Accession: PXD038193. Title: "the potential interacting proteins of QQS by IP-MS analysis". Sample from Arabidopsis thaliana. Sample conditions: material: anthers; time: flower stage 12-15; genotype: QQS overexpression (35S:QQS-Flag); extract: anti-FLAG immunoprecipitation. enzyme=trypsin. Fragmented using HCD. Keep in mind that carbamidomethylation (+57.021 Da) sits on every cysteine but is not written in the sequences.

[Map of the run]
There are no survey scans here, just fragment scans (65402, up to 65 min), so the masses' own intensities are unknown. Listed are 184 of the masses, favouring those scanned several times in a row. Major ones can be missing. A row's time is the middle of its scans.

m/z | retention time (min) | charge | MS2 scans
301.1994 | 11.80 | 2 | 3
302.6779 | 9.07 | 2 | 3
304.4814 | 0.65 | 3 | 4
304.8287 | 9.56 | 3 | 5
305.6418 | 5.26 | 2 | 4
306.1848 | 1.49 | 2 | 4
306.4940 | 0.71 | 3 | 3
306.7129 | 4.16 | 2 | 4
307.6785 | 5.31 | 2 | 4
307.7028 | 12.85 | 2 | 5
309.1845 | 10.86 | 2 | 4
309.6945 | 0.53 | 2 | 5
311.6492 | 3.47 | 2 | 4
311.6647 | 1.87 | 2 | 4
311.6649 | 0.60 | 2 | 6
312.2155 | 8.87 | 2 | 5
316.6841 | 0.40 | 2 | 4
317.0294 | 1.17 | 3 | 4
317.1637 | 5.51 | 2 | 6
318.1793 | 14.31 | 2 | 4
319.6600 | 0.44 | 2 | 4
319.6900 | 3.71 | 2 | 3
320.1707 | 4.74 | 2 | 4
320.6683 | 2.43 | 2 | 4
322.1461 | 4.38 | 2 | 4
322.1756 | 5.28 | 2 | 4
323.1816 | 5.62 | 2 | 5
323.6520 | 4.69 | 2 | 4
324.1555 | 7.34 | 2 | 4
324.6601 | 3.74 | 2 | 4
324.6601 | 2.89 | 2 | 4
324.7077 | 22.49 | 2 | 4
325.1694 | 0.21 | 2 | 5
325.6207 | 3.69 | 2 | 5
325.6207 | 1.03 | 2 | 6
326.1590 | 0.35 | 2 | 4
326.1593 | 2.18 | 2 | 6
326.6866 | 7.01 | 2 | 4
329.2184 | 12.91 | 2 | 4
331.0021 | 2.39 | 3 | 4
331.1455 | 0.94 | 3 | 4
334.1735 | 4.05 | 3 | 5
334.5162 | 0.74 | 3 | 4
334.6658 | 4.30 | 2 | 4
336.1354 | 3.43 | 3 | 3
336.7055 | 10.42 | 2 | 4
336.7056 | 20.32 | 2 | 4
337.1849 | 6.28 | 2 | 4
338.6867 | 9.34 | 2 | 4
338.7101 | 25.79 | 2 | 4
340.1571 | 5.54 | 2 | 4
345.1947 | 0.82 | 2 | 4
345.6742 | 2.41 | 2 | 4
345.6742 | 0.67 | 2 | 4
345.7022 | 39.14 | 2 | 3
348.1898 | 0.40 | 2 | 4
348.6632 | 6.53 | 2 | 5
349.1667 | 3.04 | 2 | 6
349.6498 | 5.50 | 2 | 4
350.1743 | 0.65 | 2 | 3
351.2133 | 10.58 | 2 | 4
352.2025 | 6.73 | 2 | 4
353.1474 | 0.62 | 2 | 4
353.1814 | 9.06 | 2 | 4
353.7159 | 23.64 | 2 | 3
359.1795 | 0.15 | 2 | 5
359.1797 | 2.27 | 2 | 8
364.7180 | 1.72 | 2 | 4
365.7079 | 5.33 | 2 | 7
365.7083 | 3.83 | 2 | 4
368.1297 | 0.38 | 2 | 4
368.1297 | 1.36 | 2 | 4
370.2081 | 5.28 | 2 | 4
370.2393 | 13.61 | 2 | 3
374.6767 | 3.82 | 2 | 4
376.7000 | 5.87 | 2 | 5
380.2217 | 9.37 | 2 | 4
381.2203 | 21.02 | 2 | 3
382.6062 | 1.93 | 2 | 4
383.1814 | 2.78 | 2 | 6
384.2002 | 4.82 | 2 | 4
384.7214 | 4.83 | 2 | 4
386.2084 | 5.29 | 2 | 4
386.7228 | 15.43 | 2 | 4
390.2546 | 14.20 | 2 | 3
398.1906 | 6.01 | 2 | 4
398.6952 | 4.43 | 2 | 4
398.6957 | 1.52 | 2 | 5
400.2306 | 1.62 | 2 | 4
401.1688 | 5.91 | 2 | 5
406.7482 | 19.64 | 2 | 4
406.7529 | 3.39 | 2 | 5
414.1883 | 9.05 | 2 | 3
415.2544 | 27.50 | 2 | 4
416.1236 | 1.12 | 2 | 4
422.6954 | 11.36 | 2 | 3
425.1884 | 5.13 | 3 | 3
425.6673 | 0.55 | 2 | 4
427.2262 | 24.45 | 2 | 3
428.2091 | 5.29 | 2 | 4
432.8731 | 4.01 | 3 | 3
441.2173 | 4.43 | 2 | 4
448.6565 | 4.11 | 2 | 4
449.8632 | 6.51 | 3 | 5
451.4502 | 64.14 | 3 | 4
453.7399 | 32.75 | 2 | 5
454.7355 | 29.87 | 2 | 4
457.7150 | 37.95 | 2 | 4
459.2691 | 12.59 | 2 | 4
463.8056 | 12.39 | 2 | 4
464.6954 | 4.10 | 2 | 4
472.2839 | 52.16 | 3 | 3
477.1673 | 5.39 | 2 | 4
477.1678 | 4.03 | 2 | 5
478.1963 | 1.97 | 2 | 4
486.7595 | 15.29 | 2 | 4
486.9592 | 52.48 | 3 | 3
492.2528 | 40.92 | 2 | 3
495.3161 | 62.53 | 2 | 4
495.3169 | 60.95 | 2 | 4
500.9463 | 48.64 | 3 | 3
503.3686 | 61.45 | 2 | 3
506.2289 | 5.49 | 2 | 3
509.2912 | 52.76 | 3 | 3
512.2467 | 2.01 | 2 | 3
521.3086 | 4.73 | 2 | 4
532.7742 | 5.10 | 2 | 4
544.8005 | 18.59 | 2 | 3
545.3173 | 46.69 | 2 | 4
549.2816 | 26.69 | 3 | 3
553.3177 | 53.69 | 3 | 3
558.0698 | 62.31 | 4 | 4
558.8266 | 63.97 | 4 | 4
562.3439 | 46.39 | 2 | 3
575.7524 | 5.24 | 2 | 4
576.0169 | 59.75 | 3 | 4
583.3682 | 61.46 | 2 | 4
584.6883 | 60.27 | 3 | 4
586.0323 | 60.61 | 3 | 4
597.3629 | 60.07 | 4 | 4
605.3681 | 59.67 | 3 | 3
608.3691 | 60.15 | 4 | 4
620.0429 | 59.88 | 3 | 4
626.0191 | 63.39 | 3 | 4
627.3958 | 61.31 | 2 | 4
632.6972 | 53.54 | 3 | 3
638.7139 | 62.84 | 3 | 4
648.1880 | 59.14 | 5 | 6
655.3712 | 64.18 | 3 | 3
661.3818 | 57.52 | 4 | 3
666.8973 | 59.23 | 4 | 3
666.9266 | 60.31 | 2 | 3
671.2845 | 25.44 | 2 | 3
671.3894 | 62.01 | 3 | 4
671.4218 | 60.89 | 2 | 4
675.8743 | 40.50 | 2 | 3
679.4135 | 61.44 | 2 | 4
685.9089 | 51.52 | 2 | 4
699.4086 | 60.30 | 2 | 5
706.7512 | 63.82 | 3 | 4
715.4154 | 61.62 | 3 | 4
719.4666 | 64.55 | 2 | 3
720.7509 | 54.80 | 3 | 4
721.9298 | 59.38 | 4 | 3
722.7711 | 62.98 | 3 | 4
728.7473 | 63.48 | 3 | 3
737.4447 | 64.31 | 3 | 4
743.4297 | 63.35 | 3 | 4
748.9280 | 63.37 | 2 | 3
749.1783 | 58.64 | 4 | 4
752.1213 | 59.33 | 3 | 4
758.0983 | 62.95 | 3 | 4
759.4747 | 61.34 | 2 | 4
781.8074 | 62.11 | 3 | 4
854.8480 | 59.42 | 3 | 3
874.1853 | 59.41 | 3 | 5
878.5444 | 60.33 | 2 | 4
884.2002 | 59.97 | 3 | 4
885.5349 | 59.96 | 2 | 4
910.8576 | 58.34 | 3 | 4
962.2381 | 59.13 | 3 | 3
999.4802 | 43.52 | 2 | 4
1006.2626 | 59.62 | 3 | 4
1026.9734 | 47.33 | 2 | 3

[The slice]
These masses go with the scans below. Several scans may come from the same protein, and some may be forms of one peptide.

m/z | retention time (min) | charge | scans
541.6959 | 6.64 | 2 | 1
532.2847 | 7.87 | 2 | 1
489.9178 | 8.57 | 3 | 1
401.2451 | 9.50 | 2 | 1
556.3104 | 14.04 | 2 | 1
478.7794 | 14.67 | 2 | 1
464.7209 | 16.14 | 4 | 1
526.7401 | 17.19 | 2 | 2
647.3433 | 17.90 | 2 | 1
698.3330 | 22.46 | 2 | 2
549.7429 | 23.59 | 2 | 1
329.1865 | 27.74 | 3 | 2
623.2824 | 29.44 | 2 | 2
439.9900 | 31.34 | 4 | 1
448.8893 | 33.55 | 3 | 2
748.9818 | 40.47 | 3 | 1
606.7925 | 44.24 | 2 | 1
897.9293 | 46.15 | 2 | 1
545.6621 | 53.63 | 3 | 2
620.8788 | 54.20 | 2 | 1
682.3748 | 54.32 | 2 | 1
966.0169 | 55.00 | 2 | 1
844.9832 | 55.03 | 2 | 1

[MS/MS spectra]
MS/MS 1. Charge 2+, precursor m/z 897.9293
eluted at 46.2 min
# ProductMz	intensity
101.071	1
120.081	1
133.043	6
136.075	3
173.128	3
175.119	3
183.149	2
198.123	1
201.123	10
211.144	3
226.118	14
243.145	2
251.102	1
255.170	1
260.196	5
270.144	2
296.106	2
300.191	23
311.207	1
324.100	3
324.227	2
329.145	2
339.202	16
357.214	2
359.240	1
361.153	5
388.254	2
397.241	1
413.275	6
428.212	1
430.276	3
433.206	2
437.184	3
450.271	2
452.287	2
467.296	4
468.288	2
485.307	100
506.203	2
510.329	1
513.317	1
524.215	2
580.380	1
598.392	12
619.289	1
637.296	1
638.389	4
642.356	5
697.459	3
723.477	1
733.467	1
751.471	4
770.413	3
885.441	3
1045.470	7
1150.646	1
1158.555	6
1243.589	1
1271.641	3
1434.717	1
Possible sequences:
1) SLCYLLCDQPDAALR (99%)
Interpreted peaks: [(175.119, "y1"), (359.240, "y3"), (430.276, "y4"), (642.356, "y6"), (770.413, "y7"), (885.441, "y8"), (1045.470, "y9"), (1158.555, "y10"), (1271.641, "y11"), (201.123, "b2"), (361.153, "b3"), (524.215, "b4"), (637.296, "b5"), (506.203, "b4-H2O"), (619.289, "b5-H2O"), (173.128, "a2"), (437.184, "int. LCY"), (101.071, "immonium Q"), (133.043, "immonium C(cam)"), (136.075, "immonium Y")]

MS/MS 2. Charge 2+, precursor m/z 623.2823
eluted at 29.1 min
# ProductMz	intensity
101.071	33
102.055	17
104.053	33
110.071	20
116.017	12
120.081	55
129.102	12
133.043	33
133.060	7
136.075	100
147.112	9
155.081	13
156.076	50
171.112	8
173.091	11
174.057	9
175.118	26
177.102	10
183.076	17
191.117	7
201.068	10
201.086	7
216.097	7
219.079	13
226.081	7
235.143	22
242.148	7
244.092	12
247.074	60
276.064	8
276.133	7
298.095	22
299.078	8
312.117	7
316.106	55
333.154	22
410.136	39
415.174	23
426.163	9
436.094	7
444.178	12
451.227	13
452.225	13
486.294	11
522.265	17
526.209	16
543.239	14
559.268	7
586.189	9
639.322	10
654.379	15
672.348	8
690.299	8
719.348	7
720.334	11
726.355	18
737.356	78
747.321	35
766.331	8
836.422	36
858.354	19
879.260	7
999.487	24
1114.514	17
Possible sequences:
1) MDYVNTAFER (99%)
Interpreted peaks: [(175.118, "y1"), (451.227, "y3"), (522.265, "y4"), (737.356, "y6"), (836.422, "y7"), (999.487, "y8"), (1114.514, "y9"), (247.074, "b2"), (410.136, "b3"), (719.348, "y6-H2O"), (720.334, "y6-NH3"), (219.079, "a2"), (155.081, "int. TA-H2O"), (173.091, "int. TA"), (216.097, "int. NT"), (102.055, "immonium E"), (104.053, "immonium M"), (120.081, "immonium F"), (136.075, "immonium Y")]

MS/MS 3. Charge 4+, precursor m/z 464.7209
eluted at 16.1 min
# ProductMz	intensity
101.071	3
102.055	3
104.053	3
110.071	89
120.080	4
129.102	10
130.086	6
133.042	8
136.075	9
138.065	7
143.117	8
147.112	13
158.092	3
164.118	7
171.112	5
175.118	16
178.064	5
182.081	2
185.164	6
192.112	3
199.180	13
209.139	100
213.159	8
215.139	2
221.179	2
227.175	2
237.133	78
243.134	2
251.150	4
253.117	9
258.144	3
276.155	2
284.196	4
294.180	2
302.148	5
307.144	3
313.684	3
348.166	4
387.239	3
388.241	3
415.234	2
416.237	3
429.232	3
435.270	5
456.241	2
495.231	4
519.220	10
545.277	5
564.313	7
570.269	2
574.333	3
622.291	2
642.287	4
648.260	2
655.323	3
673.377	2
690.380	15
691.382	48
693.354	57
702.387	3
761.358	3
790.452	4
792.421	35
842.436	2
Possible sequences:
1) IICCGICHTDLHQTK (90%)
Interpreted peaks: [(147.112, "y1"), (313.684, "y5++"), (842.436, "y7"), (570.269, "y9++"), (655.323, "y11++"), (227.175, "b2"), (129.102, "y1-H2O"), (130.086, "y1-NH3"), (199.180, "a2"), (101.071, "immonium Q"), (110.071, "immonium H"), (133.042, "immonium C(cam)")]

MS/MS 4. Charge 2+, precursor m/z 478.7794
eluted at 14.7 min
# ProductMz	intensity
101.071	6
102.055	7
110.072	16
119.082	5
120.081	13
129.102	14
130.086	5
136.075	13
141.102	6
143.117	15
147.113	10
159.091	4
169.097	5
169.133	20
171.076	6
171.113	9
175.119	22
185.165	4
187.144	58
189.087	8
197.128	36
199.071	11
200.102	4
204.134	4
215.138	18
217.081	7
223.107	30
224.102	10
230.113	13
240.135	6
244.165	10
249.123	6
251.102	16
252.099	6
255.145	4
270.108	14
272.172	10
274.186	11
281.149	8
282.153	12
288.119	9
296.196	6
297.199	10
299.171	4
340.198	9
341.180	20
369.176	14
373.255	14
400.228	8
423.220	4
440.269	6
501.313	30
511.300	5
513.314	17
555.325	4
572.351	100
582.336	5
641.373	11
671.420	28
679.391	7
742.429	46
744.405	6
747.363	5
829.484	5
Possible sequences:
1) TLTVAAGPAR (40%)
2) TLIGDGKPR (15%)
More than one peptide fits the precursor and some of the fragments.
Interpreted peaks under the best match: [(175.119, "y1"), (400.228, "y4"), (641.373, "y7"), (742.429, "y8"), (215.138, "b2"), (197.128, "b2-H2O"), (187.144, "a2"), (200.102, "int. AAG"), (299.171, "int. VAAG")]

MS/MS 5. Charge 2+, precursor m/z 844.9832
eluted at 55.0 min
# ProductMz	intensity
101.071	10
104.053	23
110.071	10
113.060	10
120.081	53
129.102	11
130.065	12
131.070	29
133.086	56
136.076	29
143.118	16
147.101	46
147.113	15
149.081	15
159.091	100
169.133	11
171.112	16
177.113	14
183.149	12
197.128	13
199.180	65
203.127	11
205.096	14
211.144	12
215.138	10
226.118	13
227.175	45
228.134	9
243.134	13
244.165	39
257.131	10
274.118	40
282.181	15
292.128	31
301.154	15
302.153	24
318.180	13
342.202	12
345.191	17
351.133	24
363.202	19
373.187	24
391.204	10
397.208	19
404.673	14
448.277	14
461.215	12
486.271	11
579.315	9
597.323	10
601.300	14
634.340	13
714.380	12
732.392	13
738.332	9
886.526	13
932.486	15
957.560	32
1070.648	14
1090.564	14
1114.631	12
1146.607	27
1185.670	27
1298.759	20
Possible sequences:
1) FGSVLDLIPIADTVTK (90%)
Interpreted peaks: [(147.113, "y1"), (448.277, "y4"), (634.340, "y6"), (957.560, "y9"), (1070.648, "y10"), (1185.670, "y11"), (1298.759, "y12"), (205.096, "b2"), (292.128, "b3"), (391.204, "b4"), (732.392, "b7"), (129.102, "y1-H2O"), (274.118, "b3-H2O"), (373.187, "b4-H2O"), (486.271, "b5-H2O"), (601.300, "b6-H2O"), (714.380, "b7-H2O"), (363.202, "a4"), (282.181, "int. PIA"), (342.202, "int. LDL"), (397.208, "int. PIAD"), (597.323, "int. PIADTV"), (120.081, "immonium F")]

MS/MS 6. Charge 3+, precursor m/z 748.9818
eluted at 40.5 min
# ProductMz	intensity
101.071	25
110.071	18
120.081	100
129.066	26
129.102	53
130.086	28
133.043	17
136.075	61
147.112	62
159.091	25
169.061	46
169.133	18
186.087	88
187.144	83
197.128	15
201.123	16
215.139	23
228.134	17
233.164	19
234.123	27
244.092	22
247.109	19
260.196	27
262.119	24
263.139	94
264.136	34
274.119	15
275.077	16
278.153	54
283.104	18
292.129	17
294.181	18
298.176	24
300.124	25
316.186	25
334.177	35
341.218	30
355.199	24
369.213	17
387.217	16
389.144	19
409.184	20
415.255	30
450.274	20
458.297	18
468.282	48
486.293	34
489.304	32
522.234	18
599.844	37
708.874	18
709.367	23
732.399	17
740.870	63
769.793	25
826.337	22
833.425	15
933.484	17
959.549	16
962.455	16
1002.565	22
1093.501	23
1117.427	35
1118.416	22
Possible sequences:
1) GQNFFICNFPNHCESDMK (90%)
Interpreted peaks: [(147.112, "y1"), (278.153, "y2"), (769.793, "y12++"), (826.337, "y13++"), (186.087, "b2"), (129.102, "y1-H2O"), (130.086, "y1-NH3"), (169.061, "b2-NH3"), (283.104, "b3-NH3"), (409.184, "int. NFF"), (101.071, "immonium Q"), (110.071, "immonium H"), (120.081, "immonium F"), (133.043, "immonium C(cam)")]

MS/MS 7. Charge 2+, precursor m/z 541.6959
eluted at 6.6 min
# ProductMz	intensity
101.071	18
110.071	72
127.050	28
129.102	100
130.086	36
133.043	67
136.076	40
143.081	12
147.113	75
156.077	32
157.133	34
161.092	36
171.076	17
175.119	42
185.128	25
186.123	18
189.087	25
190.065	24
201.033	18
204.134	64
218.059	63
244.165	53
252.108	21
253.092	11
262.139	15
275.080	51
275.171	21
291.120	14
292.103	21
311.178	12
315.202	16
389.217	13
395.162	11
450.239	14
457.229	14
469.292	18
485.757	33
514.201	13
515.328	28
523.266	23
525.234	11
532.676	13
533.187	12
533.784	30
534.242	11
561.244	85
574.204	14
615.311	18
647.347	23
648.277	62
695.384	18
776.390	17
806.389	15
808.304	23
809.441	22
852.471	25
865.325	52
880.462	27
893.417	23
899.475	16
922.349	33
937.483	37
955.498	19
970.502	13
Possible sequences:
1) CGGCSPCER (99%)
Interpreted peaks: [(175.119, "y1"), (561.244, "y4"), (648.277, "y5"), (808.304, "y6"), (865.325, "y7"), (922.349, "y8"), (218.059, "b2"), (275.080, "b3"), (133.043, "a1"), (190.065, "a2")]

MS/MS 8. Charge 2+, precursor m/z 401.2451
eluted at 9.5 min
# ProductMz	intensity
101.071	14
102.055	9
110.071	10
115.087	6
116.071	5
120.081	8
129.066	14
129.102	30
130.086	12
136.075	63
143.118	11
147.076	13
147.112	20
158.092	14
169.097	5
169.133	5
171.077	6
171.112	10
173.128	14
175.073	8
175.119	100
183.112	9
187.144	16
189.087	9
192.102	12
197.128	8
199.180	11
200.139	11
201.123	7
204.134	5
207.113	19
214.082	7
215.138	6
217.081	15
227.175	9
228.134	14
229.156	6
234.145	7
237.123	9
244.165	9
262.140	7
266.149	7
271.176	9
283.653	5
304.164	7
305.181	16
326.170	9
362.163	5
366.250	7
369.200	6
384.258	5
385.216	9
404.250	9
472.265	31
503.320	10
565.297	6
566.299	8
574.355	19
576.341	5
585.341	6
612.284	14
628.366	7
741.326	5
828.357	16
Possible sequences:
1) GAVAVVASK (99%)
Interpreted peaks: [(147.112, "y1"), (234.145, "y2"), (305.181, "y3"), (404.250, "y4"), (503.320, "y5"), (574.355, "y6"), (129.066, "b2"), (228.134, "b3"), (129.102, "y1-H2O"), (130.086, "y1-NH3"), (101.071, "a2"), (200.139, "a3")]

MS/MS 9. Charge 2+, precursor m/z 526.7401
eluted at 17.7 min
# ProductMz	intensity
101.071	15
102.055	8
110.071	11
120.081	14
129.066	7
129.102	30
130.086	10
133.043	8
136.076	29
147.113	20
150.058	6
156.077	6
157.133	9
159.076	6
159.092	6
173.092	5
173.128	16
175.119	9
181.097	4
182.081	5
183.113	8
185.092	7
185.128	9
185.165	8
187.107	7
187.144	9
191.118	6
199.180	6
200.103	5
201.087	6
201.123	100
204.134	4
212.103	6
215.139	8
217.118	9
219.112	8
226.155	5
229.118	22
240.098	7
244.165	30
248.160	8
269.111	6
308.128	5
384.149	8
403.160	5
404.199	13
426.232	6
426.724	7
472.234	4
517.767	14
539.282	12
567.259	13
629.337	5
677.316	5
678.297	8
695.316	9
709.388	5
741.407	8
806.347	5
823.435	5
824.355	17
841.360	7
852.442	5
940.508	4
Possible sequences:
1) DLEQYCPK (99%)
Interpreted peaks: [(147.113, "y1"), (244.165, "y2"), (404.199, "y3"), (567.259, "y4"), (695.316, "y5"), (824.355, "y6"), (229.118, "b2"), (129.102, "y1-H2O"), (130.086, "y1-NH3"), (226.155, "y2-H2O"), (678.297, "y5-NH3"), (806.347, "y6-H2O"), (201.123, "a2"), (101.071, "immonium Q"), (102.055, "immonium E"), (133.043, "immonium C(cam)"), (136.076, "immonium Y")]

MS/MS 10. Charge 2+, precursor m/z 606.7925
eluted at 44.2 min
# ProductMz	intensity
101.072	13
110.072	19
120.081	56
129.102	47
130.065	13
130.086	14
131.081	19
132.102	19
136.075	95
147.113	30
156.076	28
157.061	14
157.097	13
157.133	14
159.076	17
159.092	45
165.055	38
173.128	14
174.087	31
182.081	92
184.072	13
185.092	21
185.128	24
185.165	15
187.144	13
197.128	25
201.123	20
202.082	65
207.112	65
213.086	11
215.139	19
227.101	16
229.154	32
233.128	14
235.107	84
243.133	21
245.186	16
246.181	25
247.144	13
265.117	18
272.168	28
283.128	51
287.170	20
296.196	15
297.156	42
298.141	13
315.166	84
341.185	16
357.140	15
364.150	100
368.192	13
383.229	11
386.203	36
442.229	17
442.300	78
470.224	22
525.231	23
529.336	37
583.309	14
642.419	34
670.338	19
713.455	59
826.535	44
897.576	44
Possible sequences:
1) DPSGILSPYTY (99%)
Interpreted peaks: [(182.081, "y1"), (283.128, "y2"), (213.086, "b2"), (357.140, "b4"), (470.224, "b5"), (583.309, "b6"), (670.338, "b7"), (265.117, "y2-H2O"), (525.231, "y4-H2O"), (185.092, "a2"), (442.229, "a5"), (136.075, "immonium Y")]

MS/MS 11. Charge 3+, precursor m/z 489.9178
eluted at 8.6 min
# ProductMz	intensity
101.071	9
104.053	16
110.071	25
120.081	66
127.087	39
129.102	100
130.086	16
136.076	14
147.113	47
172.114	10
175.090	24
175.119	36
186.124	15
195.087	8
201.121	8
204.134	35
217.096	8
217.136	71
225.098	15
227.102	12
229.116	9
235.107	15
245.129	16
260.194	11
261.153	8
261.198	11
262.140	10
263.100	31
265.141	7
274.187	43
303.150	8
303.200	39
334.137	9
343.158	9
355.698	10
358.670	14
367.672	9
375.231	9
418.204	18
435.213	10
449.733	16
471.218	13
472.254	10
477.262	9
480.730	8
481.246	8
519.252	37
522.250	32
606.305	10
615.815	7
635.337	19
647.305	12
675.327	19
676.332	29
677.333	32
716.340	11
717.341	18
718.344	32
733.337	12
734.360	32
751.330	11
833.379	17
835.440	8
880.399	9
Possible sequences:
1) AMGHHVTVISSSNK (99%)
Interpreted peaks: [(147.113, "y1"), (261.153, "y2"), (435.213, "y4"), (522.250, "y5"), (635.337, "y6"), (835.440, "y8"), (367.672, "b7++"), (129.102, "y1-H2O"), (130.086, "y1-NH3"), (716.340, "b7-H2O"), (358.670, "b7-H2O++"), (175.090, "a2"), (104.053, "immonium M"), (110.071, "immonium H")]

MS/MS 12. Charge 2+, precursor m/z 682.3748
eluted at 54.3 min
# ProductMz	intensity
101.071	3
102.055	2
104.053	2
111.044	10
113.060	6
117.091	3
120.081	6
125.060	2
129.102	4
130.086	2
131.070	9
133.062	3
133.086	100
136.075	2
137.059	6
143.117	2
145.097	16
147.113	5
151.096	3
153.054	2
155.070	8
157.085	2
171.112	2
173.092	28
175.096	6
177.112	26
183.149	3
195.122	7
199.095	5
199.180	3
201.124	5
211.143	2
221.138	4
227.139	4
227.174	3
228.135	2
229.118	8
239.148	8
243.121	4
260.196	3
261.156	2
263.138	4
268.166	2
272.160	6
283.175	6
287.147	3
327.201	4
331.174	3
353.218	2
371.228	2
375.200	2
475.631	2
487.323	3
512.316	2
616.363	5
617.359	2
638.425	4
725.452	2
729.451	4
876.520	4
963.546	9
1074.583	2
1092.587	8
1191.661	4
Possible sequences:
1) TAVESFLEQVLK (99%)
Interpreted peaks: [(147.113, "y1"), (260.196, "y2"), (487.323, "y4"), (616.363, "y5"), (729.451, "y6"), (876.520, "y7"), (963.546, "y8"), (1092.587, "y9"), (1191.661, "y10"), (173.092, "b2"), (272.160, "b3"), (129.102, "y1-H2O"), (130.086, "y1-NH3"), (1074.583, "y9-H2O"), (145.097, "a2"), (101.071, "immonium Q"), (102.055, "immonium E"), (120.081, "immonium F")]

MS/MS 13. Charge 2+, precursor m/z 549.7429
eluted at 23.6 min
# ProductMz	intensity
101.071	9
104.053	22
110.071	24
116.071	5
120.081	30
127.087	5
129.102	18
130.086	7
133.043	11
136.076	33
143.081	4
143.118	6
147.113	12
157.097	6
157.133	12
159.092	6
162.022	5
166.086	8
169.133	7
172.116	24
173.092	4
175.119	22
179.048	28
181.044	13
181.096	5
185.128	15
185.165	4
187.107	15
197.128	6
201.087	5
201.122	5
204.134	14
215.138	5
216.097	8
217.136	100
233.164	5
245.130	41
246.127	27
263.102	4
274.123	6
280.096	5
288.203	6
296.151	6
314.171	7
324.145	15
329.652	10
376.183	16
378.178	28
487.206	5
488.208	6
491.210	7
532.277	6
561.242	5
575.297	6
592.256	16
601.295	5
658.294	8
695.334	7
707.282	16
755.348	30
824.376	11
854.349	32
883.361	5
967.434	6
Possible sequences:
1) MLFDTDGDGK (99%)
Interpreted peaks: [(147.113, "y1"), (204.134, "y2"), (376.183, "y4"), (491.210, "y5"), (592.256, "y6"), (707.282, "y7"), (854.349, "y8"), (967.434, "y9"), (245.130, "b2"), (129.102, "y1-H2O"), (130.086, "y1-NH3"), (187.107, "y2-NH3"), (217.136, "a2"), (104.053, "immonium M"), (120.081, "immonium F")]

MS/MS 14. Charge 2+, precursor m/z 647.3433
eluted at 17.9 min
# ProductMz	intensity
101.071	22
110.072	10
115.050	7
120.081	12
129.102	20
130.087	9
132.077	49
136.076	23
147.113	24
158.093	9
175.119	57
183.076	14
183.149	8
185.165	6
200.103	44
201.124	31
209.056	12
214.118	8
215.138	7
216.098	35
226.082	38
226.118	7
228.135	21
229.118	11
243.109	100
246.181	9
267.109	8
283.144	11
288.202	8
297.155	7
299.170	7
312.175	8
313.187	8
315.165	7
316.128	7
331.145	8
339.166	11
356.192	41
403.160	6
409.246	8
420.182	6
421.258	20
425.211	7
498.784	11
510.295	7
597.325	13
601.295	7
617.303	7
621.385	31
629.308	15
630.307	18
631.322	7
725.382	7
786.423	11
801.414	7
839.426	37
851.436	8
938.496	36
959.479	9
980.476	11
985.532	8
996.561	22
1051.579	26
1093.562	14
Possible sequences:
1) NQLVNQSTYVK (99%)
Interpreted peaks: [(147.113, "y1"), (246.181, "y2"), (409.246, "y3"), (510.295, "y4"), (597.325, "y5"), (299.170, "y5++"), (725.382, "y6"), (839.426, "y7"), (938.496, "y8"), (1051.579, "y9"), (243.109, "b2"), (356.192, "b3"), (129.102, "y1-H2O"), (130.087, "y1-NH3"), (226.082, "b2-NH3"), (339.166, "b3-NH3"), (101.071, "immonium Q"), (136.076, "immonium Y")]

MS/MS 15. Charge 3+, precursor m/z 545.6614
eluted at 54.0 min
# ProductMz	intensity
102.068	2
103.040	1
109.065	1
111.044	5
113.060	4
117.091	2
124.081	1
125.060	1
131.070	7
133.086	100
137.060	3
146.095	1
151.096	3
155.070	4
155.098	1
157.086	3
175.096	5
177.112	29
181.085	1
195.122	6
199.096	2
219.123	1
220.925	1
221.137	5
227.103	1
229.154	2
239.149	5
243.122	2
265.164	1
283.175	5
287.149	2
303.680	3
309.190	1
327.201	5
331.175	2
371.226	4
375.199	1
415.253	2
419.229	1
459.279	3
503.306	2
Possible sequences: none found

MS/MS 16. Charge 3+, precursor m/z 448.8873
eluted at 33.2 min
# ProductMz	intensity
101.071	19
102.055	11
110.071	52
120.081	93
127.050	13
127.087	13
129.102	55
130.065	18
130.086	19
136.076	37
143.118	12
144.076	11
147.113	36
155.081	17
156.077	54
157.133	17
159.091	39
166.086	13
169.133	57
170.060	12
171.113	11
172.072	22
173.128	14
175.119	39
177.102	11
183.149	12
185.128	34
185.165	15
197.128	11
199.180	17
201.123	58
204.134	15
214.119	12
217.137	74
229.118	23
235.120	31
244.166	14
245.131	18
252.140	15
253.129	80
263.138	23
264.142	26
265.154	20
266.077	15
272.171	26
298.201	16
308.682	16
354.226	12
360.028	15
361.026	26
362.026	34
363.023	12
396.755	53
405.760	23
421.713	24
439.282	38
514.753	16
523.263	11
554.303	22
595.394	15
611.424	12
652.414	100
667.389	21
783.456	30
Possible sequences:
1) NGQWQDLHIPH (99%)
Interpreted peaks: [(156.077, "y1"), (253.129, "y2"), (252.140, "y4++"), (308.682, "y5++"), (523.263, "y8++"), (172.072, "b2"), (235.120, "y2-H2O"), (421.713, "y7-NH3++"), (514.753, "y8-NH3++"), (144.076, "a2"), (101.071, "immonium Q"), (110.071, "immonium H"), (159.091, "immonium W")]

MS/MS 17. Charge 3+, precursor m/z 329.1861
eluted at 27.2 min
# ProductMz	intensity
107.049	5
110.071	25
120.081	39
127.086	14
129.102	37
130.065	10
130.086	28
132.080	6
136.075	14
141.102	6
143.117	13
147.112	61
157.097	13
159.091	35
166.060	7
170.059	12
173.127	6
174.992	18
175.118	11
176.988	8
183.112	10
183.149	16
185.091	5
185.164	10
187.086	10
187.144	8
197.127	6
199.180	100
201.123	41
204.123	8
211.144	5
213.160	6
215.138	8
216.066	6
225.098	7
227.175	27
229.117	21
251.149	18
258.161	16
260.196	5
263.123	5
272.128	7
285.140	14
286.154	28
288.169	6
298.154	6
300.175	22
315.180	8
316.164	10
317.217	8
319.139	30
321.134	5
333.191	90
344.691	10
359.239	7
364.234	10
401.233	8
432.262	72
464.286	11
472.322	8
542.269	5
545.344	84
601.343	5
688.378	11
Possible sequences:
1) SPLSHFGLK (99%)
Interpreted peaks: [(147.112, "y1"), (260.196, "y2"), (317.217, "y3"), (464.286, "y4"), (601.343, "y5"), (688.378, "y6"), (344.691, "y6++"), (401.233, "y7++"), (300.175, "y8+++"), (185.091, "b2"), (129.102, "y1-H2O"), (130.086, "y1-NH3"), (157.097, "a2"), (110.071, "immonium H"), (120.081, "immonium F")]

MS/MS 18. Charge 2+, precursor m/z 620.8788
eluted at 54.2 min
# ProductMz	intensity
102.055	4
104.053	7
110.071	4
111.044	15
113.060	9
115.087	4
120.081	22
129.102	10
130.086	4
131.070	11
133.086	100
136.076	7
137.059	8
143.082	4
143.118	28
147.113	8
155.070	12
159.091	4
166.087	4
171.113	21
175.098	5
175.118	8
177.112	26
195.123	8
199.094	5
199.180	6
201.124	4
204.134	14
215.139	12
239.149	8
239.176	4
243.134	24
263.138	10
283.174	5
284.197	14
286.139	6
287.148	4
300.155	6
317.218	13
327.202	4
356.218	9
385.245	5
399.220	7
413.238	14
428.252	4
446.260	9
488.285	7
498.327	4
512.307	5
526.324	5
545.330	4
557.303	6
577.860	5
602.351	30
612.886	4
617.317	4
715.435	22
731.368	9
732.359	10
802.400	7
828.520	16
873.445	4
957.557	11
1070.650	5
Possible sequences:
1) GILELIGVEIGK (99%)
Interpreted peaks: [(147.113, "y1"), (204.134, "y2"), (317.218, "y3"), (446.260, "y4"), (545.330, "y5"), (602.351, "y6"), (715.435, "y7"), (828.520, "y8"), (957.557, "y9"), (1070.650, "y10"), (171.113, "b2"), (284.197, "b3"), (413.238, "b4"), (526.324, "b5"), (129.102, "y1-H2O"), (130.086, "y1-NH3"), (428.252, "y4-H2O"), (143.118, "a2"), (385.245, "a4"), (498.327, "a5"), (286.139, "int. GVE"), (300.155, "int. EIG"), (356.218, "int. ILE"), (102.055, "immonium E")]
Probable co-eluting peptide: FPTLASDIAAAANEALER (3+, m/z 620.66): y1 175.118, y4 488.285, y6 731.368, b7 732.359, y7 802.400, y8 873.445

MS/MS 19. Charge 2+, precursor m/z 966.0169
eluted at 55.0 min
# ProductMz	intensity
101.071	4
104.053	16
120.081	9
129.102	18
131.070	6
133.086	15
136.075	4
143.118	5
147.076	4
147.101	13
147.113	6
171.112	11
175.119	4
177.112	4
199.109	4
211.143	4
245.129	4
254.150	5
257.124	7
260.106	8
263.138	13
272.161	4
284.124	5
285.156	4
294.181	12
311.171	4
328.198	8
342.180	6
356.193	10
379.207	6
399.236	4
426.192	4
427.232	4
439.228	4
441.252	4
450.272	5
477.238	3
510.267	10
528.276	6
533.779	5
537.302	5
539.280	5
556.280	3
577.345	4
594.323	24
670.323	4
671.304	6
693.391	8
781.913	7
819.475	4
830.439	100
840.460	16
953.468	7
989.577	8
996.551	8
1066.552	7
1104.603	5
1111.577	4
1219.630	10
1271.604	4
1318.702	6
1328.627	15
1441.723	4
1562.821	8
Possible sequences:
1) GLTPPFVDDGLIEVVGFR (99%)
Interpreted peaks: [(175.119, "y1"), (379.207, "y3"), (577.345, "y5"), (819.475, "y7"), (989.577, "y9"), (1104.603, "y10"), (1219.630, "y11"), (1318.702, "y12"), (1562.821, "y14"), (781.913, "y14++"), (830.439, "y15++"), (171.112, "b2"), (272.161, "b3"), (254.150, "b3-H2O"), (143.118, "a2"), (342.180, "int. PPF"), (441.252, "int. PPFV"), (556.280, "int. PPFVD"), (671.304, "int. PPFVDD"), (120.081, "immonium F")]

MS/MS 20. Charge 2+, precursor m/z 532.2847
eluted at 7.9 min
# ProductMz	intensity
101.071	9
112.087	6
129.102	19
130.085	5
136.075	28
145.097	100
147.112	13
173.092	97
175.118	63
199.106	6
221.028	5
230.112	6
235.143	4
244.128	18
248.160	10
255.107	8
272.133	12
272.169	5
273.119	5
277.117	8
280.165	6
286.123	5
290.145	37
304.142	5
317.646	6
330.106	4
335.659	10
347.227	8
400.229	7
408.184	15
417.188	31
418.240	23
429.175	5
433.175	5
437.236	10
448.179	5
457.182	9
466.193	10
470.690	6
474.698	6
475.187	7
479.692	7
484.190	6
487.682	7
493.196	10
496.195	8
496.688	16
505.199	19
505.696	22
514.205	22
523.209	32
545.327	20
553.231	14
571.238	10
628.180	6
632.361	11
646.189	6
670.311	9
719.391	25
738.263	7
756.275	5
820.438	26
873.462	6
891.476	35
Possible sequences:
1) TAATSSPTVTK (99%)
Interpreted peaks: [(147.112, "y1"), (248.160, "y2"), (347.227, "y3"), (545.327, "y5"), (632.361, "y6"), (719.391, "y7"), (820.438, "y8"), (891.476, "y9"), (173.092, "b2"), (244.128, "b3"), (129.102, "y1-H2O"), (130.085, "y1-NH3"), (873.462, "y9-H2O"), (437.236, "y9-H2O++"), (145.097, "a2")]

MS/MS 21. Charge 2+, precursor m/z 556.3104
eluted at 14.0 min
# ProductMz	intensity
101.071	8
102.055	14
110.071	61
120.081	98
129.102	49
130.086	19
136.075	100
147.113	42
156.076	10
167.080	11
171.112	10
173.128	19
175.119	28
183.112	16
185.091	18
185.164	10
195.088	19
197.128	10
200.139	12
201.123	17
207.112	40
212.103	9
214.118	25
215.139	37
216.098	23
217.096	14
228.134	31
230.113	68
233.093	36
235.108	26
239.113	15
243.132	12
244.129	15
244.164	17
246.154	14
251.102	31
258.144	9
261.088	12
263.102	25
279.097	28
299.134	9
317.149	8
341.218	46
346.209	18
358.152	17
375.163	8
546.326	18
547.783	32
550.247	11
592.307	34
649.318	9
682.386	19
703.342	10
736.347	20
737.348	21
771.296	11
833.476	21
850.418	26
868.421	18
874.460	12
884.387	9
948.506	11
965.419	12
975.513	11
Possible sequences:
1) TNTLAGNVPPK (85%)
Interpreted peaks: [(147.113, "y1"), (244.164, "y2"), (341.218, "y3"), (682.386, "y7"), (216.098, "b2"), (317.149, "b3"), (129.102, "y1-H2O"), (130.086, "y1-NH3"), (299.134, "b3-H2O")]

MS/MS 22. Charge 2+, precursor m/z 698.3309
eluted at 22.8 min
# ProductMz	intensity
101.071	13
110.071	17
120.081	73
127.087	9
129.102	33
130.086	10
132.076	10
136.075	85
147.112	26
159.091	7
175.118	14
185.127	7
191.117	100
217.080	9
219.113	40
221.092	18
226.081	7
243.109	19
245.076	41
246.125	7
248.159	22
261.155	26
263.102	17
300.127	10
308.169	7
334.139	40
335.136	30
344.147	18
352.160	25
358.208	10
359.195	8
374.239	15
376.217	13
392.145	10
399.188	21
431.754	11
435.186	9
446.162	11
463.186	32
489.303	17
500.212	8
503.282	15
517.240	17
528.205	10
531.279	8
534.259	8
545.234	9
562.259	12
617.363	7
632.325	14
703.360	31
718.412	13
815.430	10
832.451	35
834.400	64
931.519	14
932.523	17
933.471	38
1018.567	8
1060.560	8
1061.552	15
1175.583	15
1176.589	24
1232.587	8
Possible sequences:
1) YGNQVMAEELNK (99%)
Interpreted peaks: [(147.112, "y1"), (261.155, "y2"), (374.239, "y3"), (503.282, "y4"), (632.325, "y5"), (703.360, "y6"), (834.400, "y7"), (933.471, "y8"), (1175.583, "y10"), (1232.587, "y11"), (221.092, "b2"), (335.136, "b3"), (463.186, "b4"), (562.259, "b5"), (129.102, "y1-H2O"), (130.086, "y1-NH3"), (446.162, "b4-NH3"), (545.234, "b5-NH3"), (300.127, "int. GNQ"), (101.071, "immonium Q"), (136.075, "immonium Y")]
Probable co-eluting peptide: AFDEVNTQLQTK (2+, m/z 697.35): b2 219.113, y2 248.159, b3 334.139, y3 376.217, y4 489.303, y5 617.363, y6 718.412, y7 832.451, y8 931.519, y9 1060.560

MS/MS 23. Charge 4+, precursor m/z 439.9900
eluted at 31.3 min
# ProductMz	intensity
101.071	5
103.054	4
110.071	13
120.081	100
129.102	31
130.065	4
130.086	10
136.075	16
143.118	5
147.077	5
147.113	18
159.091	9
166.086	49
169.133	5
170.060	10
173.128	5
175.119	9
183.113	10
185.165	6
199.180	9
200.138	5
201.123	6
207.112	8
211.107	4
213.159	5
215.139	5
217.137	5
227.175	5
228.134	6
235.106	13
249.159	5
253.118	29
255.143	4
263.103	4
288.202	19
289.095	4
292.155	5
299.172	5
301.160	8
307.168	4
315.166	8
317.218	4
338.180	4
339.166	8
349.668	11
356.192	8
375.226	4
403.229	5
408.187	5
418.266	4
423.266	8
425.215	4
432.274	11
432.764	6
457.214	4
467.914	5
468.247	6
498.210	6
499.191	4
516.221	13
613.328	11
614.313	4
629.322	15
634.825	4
Possible sequences:
1) ILEHYRPPFDATAVK (90%)
Interpreted peaks: [(147.113, "y1"), (317.218, "y3"), (418.266, "y4"), (467.914, "y12+++"), (227.175, "b2"), (634.825, "b10++"), (129.102, "y1-H2O"), (130.086, "y1-NH3"), (201.123, "y4-NH3++"), (199.180, "a2"), (110.071, "immonium H"), (120.081, "immonium F"), (136.075, "immonium Y"), (468.247, "y12+++ isotope")]

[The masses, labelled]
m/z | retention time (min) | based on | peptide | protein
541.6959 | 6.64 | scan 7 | CGGCSPCER | CAD5
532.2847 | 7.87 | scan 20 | TAATSSPTVTK | PORB
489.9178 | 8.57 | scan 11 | AMGHHVTVISSSNK | CAD5
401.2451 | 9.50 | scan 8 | GAVAVVASK | MURE
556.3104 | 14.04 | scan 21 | TNTLAGNVPPK | PORB (or a close relative)
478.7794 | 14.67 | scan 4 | TLTVAAGPAR (only a guess) | MURE, if the peptide is right
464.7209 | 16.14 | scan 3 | IICCGICHTDLHQTK | CAD5
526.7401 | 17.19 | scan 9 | DLEQYCPK | CAD5
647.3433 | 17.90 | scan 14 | NQLVNQSTYVK | DGK5
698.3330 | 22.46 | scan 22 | YGNQVMAEELNK | GATA
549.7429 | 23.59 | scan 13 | MLFDTDGDGK | CML13 (or a close relative)
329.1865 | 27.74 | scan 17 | SPLSHFGLK | CAD5
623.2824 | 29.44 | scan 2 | MDYVNTAFER | CAD5
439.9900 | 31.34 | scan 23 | ILEHYRPPFDATAVK | GATA
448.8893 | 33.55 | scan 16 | NGQWQDLHIPH | DGK5
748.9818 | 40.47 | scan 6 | GQNFFICNFPNHCESDMK | ARPN
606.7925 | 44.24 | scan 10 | DPSGILSPYTY | CAD5
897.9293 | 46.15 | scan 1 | SLCYLLCDQPDAALR | BSK1
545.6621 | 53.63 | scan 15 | unknown | -
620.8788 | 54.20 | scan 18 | GILELIGVEIGK | OHP1
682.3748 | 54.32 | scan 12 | TAVESFLEQVLK | DGK5
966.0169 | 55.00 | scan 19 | GLTPPFVDDGLIEVVGFR | DGK5
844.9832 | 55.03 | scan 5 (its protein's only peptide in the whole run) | FGSVLDLIPIADTVTK | TK1B (rests on one peptide)

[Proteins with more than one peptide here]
- Scans 2, 3, 7, 9, 10, 11 and 17: 7 peptides of Cinnamyl alcohol dehydrogenase 5 (CAD5, O49482). These scans cover residues 17-27, 41-55, 100-116, 170-178, 202-215 and 327-336 of its 357 residues.
- Scans 12, 14, 16 and 19: 4 peptides of Diacylglycerol kinase 5 (DGK5, Q9C5E5). These scans cover residues 161-172, 261-271, 303-313 and 345-362 of its 509 residues.
- Scans 20 and 21: 2 peptides of Protochlorophyllide reductase B, chloroplastic (PORB, P21218). These scans cover residues 68-78 and 233-243 of its 401 residues. 1 of the peptides could also come from a close relative.
- Scans 22 and 23: 2 peptides of Glutamyl-tRNA(Gln) amidotransferase subunit A, chloroplastic/mitochondrial (GATA, Q9LI77). These scans cover residues 132-146 and 373-384 of its 537 residues.